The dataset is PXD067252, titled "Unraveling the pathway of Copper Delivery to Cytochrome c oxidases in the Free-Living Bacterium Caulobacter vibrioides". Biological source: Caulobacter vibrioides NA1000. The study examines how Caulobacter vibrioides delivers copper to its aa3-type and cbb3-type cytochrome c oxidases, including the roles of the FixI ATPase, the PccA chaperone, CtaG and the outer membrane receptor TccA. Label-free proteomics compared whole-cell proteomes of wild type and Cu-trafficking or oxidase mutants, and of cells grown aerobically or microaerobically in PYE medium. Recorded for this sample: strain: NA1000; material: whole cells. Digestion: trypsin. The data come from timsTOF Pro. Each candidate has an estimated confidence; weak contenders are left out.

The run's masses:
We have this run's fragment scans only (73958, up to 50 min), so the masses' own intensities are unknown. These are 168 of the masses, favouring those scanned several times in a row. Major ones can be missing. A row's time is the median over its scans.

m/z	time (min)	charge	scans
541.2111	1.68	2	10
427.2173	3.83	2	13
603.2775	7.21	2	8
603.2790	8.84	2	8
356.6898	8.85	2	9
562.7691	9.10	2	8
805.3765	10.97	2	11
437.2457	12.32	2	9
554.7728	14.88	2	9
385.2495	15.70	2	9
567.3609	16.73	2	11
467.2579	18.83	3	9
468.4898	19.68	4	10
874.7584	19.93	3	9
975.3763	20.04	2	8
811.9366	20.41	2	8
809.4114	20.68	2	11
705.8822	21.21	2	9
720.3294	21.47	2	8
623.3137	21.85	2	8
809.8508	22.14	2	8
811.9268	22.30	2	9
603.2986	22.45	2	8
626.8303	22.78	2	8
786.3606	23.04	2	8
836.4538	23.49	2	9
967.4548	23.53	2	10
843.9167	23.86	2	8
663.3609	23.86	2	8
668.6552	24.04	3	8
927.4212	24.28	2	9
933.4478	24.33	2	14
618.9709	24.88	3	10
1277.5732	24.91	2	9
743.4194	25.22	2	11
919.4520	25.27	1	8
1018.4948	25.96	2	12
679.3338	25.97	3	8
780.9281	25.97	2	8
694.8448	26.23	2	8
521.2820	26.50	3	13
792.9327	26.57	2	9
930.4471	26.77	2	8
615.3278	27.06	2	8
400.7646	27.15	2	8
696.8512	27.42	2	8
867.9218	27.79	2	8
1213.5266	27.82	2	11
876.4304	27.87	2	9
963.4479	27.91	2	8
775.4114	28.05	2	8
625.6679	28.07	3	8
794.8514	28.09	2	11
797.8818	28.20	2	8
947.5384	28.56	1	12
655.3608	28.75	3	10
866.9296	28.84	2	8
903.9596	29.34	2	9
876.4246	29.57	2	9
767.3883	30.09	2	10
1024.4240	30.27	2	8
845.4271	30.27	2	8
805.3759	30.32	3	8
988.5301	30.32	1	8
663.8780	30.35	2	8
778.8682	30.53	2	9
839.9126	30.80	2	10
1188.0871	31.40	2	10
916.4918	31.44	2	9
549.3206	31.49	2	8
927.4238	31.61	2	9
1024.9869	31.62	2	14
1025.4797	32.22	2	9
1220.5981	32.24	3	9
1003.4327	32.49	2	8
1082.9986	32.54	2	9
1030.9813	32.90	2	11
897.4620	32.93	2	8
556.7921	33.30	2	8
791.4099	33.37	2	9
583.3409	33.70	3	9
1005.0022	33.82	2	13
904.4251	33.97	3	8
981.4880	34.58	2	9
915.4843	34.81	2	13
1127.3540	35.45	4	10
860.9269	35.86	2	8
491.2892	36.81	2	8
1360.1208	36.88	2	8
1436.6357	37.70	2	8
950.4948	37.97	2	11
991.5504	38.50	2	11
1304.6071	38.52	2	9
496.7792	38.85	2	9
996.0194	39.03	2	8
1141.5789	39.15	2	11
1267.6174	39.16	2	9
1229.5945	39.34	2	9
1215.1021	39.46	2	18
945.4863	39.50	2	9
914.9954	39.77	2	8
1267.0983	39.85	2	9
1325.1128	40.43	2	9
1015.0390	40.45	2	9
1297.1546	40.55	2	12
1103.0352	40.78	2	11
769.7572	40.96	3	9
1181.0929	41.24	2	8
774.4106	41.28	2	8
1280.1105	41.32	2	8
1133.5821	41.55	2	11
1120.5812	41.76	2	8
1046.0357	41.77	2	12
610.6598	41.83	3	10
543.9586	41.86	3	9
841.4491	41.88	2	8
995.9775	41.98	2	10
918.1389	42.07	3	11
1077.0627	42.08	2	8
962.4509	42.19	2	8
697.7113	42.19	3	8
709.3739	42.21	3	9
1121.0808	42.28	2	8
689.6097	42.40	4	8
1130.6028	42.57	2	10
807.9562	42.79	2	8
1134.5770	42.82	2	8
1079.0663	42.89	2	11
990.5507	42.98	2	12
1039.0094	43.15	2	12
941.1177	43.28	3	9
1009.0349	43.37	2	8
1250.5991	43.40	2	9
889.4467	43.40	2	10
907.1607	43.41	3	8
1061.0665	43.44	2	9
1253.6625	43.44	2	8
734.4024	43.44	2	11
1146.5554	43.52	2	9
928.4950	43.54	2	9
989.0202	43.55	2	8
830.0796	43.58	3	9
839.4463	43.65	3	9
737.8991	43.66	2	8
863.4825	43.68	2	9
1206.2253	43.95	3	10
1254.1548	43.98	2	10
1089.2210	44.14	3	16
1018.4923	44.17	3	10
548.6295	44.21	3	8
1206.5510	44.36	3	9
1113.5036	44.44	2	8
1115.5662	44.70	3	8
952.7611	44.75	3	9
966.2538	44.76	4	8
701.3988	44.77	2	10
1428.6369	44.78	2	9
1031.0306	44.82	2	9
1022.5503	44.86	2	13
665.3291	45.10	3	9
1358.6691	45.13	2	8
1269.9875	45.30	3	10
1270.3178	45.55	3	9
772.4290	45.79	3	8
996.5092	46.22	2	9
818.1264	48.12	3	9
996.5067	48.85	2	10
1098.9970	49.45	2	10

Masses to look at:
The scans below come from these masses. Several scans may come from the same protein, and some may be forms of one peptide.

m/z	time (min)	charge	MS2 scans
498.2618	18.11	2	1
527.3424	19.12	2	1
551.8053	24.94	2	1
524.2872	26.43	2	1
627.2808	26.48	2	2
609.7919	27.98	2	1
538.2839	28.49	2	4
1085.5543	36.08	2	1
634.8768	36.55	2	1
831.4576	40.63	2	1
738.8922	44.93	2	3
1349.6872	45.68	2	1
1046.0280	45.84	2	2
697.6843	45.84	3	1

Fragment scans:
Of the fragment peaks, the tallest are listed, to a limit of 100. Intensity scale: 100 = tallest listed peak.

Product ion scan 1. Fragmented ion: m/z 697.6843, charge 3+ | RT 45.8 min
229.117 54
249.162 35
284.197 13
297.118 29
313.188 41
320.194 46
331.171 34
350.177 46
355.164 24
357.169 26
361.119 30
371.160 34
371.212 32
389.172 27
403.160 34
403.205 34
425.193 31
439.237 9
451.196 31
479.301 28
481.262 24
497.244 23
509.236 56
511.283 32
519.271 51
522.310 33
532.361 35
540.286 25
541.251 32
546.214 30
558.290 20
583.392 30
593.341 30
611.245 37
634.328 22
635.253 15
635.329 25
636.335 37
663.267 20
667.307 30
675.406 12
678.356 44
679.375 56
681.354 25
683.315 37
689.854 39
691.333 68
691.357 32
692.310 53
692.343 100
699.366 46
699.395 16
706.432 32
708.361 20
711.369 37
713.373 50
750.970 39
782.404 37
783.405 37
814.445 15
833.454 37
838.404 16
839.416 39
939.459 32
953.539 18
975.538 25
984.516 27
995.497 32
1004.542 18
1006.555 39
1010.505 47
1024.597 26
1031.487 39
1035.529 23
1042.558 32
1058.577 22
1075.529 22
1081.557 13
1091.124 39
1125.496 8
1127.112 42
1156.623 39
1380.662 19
First choice: TAPGAELAAAIDATFGGMDALK
ID confidence: 90%
Peak assignments: 691.333 -> y7, 509.236 -> b6-H2O, 1010.505 -> y10, 711.369 -> b8, 782.404 -> b9, 783.405 -> b9+i, 995.497 -> y21(2+), 939.459 -> y9, 497.244 -> y10-NH3(2+), 634.328 -> y6, 1380.662 -> y14, 838.404 -> y8, 1081.557 -> b12

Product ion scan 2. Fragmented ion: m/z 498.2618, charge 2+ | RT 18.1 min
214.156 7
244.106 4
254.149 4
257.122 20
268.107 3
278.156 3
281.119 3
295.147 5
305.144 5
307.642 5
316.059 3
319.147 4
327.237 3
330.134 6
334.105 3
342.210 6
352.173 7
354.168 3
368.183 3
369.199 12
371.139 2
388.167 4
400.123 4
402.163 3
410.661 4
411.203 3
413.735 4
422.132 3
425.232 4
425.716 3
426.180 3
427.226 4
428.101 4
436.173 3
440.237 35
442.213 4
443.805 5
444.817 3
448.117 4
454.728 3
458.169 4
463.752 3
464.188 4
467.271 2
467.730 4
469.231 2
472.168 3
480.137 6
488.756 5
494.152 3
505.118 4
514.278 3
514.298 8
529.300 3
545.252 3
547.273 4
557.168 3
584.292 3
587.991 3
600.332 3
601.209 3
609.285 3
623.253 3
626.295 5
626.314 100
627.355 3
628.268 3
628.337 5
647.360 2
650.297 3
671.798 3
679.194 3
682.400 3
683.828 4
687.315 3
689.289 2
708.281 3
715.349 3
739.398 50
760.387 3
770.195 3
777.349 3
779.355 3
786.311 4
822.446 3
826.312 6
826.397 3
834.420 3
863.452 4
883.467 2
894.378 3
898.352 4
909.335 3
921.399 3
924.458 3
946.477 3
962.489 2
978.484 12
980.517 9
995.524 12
First choice: AGQIWAHGR
ID confidence: 99%
Peak assignments: 626.314 -> y5, 739.398 -> y6, 440.237 -> y4, 257.122 -> b3, 369.199 -> y3, 352.173 -> y3-NH3, 305.144 -> y5-NH3(2+), 411.203 -> b8(2+), 425.716 -> y7-NH3(2+), 609.285 -> y5-NH3

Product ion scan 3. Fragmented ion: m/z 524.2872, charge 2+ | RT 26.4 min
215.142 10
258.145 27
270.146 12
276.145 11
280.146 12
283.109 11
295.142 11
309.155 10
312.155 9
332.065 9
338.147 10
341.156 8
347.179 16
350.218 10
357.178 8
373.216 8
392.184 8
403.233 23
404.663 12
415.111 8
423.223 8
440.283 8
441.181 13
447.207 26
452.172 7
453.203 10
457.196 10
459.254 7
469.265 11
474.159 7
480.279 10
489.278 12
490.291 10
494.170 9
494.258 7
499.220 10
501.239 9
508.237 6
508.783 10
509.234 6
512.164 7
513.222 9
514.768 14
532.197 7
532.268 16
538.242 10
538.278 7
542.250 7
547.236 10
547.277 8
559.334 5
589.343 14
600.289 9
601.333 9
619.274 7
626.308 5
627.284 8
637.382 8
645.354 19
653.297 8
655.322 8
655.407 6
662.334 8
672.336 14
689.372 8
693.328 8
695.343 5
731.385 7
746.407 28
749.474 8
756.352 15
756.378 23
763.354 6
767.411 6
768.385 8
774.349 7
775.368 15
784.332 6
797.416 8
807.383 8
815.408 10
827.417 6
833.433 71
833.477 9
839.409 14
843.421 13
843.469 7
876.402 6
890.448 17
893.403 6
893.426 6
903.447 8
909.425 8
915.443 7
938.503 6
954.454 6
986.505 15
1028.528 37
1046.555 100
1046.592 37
First choice: TLSTIEEVR
ID confidence: 95%
Peak assignments: 833.433 -> y7, 746.407 -> y6, 756.378 -> b7-H2O, 403.233 -> y3, 645.354 -> b6, 532.268 -> y4, 215.142 -> b2

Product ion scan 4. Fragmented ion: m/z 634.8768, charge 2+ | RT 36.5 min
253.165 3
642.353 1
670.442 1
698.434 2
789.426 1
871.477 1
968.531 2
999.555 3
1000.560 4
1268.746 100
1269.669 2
First choice: LRPLFAPLGER
ID confidence: 90%
Peak assignments: 1268.746 -> precursor, 253.165 -> b2-NH3, 999.555 -> y9, 698.434 -> b6, 642.353 -> y6, 670.442 -> a6, 789.426 -> y7

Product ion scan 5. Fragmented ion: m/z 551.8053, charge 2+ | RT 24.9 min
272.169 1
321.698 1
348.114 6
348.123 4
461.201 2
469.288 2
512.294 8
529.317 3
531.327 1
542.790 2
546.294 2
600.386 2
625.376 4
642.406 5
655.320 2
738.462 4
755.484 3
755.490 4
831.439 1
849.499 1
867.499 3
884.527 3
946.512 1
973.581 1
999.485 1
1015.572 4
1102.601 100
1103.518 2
First choice: SMELITRPR
ID confidence: 99%
Peak assignments: 1102.601 -> precursor, 512.294 -> y4-NH3, 642.406 -> y5, 1015.572 -> y8, 738.462 -> y6-NH3, 755.490 -> y6, 348.123 -> b3, 625.376 -> y5-NH3, 884.527 -> y7, 867.499 -> y7-NH3, 529.317 -> y4, 461.201 -> b4, 831.439 -> b7, 272.169 -> y2

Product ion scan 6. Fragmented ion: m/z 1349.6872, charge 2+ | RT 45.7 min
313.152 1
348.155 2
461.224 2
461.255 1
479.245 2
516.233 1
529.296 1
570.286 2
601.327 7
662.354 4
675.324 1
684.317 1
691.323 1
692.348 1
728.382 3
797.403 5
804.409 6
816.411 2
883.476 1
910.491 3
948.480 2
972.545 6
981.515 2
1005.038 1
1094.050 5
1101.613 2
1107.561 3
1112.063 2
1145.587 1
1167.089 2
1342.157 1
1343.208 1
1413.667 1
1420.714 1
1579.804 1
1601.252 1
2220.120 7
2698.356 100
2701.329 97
First choice: TYTLPDLPYAYDALEPTISANTLR
ID confidence: 90%
Peak assignments: 2698.356 -> precursor, 2220.120 -> y20, 804.409 -> b7, 972.545 -> y9, 479.245 -> b4, 348.155 -> b3-H2O, 1167.089 -> y21(2+), 692.348 -> y13-NH3(2+), 691.323 -> b6, 1413.667 -> b12

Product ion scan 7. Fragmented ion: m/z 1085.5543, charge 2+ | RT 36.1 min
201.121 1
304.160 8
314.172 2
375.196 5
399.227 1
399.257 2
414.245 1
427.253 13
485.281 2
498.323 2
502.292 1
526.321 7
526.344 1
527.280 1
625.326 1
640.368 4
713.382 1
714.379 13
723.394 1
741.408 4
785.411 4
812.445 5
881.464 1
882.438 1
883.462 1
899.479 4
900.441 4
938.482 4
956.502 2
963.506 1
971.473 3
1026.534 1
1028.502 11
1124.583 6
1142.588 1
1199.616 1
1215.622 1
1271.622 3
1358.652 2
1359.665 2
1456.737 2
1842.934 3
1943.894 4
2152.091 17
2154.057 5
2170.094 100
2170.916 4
First choice: IDVVVNTASGSVGADAPEIAER
ID confidence: 99%
Peak assignments: 2170.094 -> precursor, 427.253 -> b4, 714.379 -> y6, 1028.502 -> y10, 304.160 -> y2, 526.321 -> b5, 1124.583 -> b12-H2O, 812.445 -> b8, 375.196 -> y3, 741.408 -> b7, 899.479 -> b9, 785.411 -> y7, 900.441 -> y8, 640.368 -> b6, 938.482 -> b10-H2O, 971.473 -> y9, 1271.622 -> y13, 1842.934 -> y19, 399.257 -> a4, 1456.737 -> b16, 498.323 -> a5, 1359.665 -> y14+i, 314.172 -> int. DVV, 956.502 -> b10, 1358.652 -> y14, 201.121 -> a2, 1199.616 -> b13, 723.394 -> b7-H2O, 1142.588 -> b12, 882.438 -> y8-H2O, 881.464 -> b9-H2O

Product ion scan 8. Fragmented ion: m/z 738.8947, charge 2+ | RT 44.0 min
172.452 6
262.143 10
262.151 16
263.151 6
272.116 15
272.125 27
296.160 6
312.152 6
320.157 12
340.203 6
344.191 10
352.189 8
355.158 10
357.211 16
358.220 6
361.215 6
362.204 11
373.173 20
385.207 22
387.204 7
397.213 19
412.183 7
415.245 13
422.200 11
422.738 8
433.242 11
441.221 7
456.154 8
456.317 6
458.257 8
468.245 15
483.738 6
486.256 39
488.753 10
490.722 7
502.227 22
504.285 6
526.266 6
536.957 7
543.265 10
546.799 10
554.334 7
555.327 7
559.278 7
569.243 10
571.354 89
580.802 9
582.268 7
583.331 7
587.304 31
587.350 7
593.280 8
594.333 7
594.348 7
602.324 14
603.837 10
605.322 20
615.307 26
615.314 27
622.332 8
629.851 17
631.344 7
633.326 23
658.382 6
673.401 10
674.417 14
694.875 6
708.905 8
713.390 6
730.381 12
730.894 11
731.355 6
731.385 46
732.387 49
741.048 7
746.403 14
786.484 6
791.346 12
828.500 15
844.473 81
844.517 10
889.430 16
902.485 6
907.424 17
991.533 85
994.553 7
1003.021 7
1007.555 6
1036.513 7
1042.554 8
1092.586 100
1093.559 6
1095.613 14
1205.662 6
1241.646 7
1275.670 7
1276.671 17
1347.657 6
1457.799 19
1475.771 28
First choice: AEALTFLC(+57.02)PLVSR
ID confidence: 99%
Peak assignments: 1092.586 -> y9, 571.354 -> y5, 991.533 -> y8, 844.473 -> y7, 731.385 -> y6, 486.256 -> b5, 615.314 -> b6-H2O, 272.125 -> b3, 633.326 -> b6, 385.207 -> b4, 629.851 -> y11-H2O(2+), 357.211 -> a4, 262.151 -> y2, 468.245 -> b5-H2O, 746.403 -> b7, 730.381 -> precursor-NH3(2+), 362.204 -> int. LTF, 433.242 -> int. ALTF, 546.799 -> y9(2+), 344.191 -> y3-NH3, 422.738 -> y7(2+), 458.257 -> a5, 554.334 -> y5-NH3, 594.333 -> y10-H2O(2+), 713.390 -> y6-H2O, 1205.662 -> y10, 694.875 -> y12-NH3(2+), 361.215 -> y3

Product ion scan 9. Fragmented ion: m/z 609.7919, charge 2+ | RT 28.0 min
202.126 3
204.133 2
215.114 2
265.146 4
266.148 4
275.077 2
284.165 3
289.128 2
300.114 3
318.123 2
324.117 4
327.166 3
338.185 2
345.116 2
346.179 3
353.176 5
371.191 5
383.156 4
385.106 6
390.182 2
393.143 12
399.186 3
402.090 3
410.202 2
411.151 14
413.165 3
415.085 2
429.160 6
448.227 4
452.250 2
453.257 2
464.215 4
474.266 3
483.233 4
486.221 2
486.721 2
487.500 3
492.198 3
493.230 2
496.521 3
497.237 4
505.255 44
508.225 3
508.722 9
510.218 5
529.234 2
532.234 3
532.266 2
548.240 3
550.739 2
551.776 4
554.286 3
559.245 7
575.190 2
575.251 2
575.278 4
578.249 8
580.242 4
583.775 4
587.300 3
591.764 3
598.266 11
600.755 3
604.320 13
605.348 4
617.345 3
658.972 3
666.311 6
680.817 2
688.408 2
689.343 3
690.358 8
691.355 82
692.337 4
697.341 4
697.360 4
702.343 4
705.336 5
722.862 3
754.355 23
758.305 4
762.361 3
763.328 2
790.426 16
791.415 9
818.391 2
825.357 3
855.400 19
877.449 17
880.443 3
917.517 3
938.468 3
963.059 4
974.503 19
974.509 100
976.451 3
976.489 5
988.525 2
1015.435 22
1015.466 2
First choice: EDPSVSVGLC(+57.02)R
ID confidence: 99%
Peak assignments: 974.509 -> y9, 691.355 -> y6, 505.255 -> y4, 877.449 -> y8, 790.426 -> y7, 411.151 -> b4-H2O, 604.320 -> y5, 429.160 -> b4, 510.218 -> b5-H2O, 371.191 -> int. PSVS, 448.227 -> y3, 324.117 -> b3-H2O, 346.179 -> y6(2+), 587.300 -> y5-NH3, 399.186 -> int. DPSV, 318.123 -> y2-NH3

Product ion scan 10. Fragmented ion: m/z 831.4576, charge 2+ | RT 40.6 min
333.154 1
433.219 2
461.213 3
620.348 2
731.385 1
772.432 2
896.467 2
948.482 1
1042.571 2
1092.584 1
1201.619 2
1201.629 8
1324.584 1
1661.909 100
First choice: GKAEALTFLC(+57.02)PLVSR
ID confidence: 60%
Peak assignments: 1661.909 -> precursor, 1092.584 -> y9, 731.385 -> y6

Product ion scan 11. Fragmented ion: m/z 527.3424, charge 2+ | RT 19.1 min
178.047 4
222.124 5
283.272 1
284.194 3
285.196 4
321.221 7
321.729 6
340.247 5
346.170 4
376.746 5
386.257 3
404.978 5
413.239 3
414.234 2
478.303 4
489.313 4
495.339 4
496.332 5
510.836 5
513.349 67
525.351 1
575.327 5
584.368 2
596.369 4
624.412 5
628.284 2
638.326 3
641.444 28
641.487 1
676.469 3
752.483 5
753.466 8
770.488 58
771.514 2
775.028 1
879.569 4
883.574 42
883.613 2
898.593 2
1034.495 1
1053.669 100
First choice: GLIEKPLKR
ID confidence: 99%
Peak assignments: 1053.669 -> precursor, 513.349 -> y4, 770.488 -> y6, 883.574 -> y7, 641.444 -> y5, 753.466 -> y6-NH3, 321.221 -> y5(2+), 496.332 -> y4-NH3, 376.746 -> y6-H2O(2+), 752.483 -> y6-H2O, 624.412 -> y5-NH3, 879.569 -> b8, 495.339 -> y4-H2O, 413.239 -> b4, 284.194 -> b3

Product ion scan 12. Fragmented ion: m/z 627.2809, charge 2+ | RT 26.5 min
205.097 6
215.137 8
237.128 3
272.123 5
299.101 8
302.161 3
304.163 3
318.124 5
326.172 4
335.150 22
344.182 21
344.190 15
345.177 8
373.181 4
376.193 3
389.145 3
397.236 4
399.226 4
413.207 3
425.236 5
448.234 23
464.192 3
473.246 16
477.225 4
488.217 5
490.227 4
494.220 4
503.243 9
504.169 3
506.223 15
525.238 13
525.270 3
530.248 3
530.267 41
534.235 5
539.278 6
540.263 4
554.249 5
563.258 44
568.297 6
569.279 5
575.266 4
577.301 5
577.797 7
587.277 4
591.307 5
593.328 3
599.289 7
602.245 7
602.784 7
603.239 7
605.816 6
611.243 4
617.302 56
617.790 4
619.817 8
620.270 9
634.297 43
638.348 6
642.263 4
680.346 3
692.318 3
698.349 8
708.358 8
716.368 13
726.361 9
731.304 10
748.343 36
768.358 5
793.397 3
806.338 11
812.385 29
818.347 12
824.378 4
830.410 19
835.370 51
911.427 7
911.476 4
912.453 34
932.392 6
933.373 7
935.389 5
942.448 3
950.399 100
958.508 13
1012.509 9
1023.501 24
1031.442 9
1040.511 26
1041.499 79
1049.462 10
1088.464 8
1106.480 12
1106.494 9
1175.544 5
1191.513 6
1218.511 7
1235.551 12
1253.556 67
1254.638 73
First choice: no confident match

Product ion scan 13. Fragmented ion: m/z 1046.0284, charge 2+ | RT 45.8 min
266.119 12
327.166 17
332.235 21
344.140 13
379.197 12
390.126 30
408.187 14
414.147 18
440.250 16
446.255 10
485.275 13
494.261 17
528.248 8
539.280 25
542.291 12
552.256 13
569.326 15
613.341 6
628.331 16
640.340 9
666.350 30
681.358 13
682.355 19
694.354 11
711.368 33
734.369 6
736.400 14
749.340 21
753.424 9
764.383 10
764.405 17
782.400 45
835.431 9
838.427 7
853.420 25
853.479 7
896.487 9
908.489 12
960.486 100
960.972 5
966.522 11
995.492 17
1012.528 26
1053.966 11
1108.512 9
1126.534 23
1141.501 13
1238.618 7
Same neutral mass as scan 1, in a different charge state and at about the same time. The peaks in common include that scan's b8, b9 and y21(2+).
First choice: TAPGAELAAAIDATFGGMDALK
ID confidence: 90%
Peak assignments: 782.400 -> b9, 711.368 -> b8, 539.280 -> int. PGAELA, 327.166 -> b4, 995.492 -> y21(2+), 966.522 -> b11, 446.255 -> y4, 764.383 -> b9-H2O, 640.340 -> b7, 835.431 -> b10-H2O, 1108.512 -> y11-NH3, 838.427 -> y8, 1238.618 -> y12

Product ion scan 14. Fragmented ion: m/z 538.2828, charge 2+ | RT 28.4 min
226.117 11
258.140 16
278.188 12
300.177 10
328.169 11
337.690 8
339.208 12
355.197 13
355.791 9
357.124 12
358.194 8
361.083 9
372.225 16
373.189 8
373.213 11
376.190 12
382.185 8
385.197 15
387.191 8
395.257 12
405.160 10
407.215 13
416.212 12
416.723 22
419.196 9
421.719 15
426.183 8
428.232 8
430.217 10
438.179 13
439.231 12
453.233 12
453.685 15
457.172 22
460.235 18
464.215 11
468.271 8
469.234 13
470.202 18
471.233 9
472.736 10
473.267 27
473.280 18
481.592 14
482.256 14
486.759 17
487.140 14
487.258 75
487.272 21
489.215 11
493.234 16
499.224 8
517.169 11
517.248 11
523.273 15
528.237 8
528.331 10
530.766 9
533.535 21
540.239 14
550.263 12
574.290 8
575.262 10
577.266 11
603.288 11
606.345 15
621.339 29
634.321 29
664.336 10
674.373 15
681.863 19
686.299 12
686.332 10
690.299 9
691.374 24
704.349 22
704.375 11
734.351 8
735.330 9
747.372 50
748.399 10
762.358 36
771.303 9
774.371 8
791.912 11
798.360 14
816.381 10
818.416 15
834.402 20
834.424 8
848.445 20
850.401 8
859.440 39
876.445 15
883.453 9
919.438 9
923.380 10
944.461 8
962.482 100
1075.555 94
First choice: LMT(-18.01)GAFTPQK
ID confidence: 90%
Peak assignments: 962.482 -> y9, 1075.555 -> precursor, 473.267 -> y4, 691.374 -> y6, 704.349 -> b7, 258.140 -> y2-NH3, 372.225 -> y3, 385.197 -> b4, 355.197 -> y3-NH3, 407.215 -> y8-H2O(2+), 328.169 -> b3, 603.288 -> b6, 472.736 -> y9-H2O(2+), 686.332 -> b7-H2O, 748.399 -> y7, 300.177 -> a3, 944.461 -> y9-H2O

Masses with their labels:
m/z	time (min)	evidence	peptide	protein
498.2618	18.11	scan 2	AGQIWAHGR	Diacylglycerol kinase related protein (A0A0H3CCS9)
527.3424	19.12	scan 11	GLIEKPLKR	ExoD-family ABC transport membrane permease (A0A0H3CFQ8)
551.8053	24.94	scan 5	SMELITRPR	ExoD-family ABC transport membrane permease (A0A0H3CFQ8)
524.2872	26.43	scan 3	TLSTIEEVR	coxC
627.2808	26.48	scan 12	unassigned	-
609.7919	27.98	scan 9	EDPSVSVGLC(+57.02)R	Diacylglycerol kinase related protein (A0A0H3CCS9)
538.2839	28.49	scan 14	LMT(-18.01)GAFTPQK	coxC
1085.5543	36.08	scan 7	IDVVVNTASGSVGADAPEIAER	Diacylglycerol kinase related protein (A0A0H3CCS9)
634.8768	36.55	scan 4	LRPLFAPLGER	ExoD-family ABC transport membrane permease (A0A0H3CFQ8)
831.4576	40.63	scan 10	GKAEALTFLC(+57.02)PLVSR (uncertain)	Diacylglycerol kinase related protein (A0A0H3CCS9), if the peptide is right
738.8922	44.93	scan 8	AEALTFLC(+57.02)PLVSR	Diacylglycerol kinase related protein (A0A0H3CCS9)
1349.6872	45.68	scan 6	TYTLPDLPYAYDALEPTISANTLR	Superoxide dismutase (A0A0H3CDZ7)
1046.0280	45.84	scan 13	TAPGAELAAAIDATFGGMDALK	Superoxide dismutase (A0A0H3CDZ7)
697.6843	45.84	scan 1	TAPGAELAAAIDATFGGMDALK	Superoxide dismutase (A0A0H3CDZ7)

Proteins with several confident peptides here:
- Scans 1, 6 and 13: 2 peptides of Superoxide dismutase (CCNA_03672, A0A0H3CDZ7). These scans cover residues 2-25 and 85-106 of its 206 residues.
- Scans 2, 7, 8 and 9: 4 peptides of Diacylglycerol kinase related protein (CCNA_03670, A0A0H3CCS9). These scans cover residues 4-25, 184-196 and 232-251 of its 284 residues. Scan 10 may belong here too.
- Scans 3 and 14: 2 peptides of cytochrome-c oxidase (coxC, A0A0H3CF49). These scans cover residues 119-127 and 247-256 of its 290 residues.
- Scans 4, 5 and 11: 3 peptides of ExoD-family ABC transport membrane permease (CCNA_03712, A0A0H3CFQ8). These scans cover residues 82-90 and 106-125 of its 204 residues.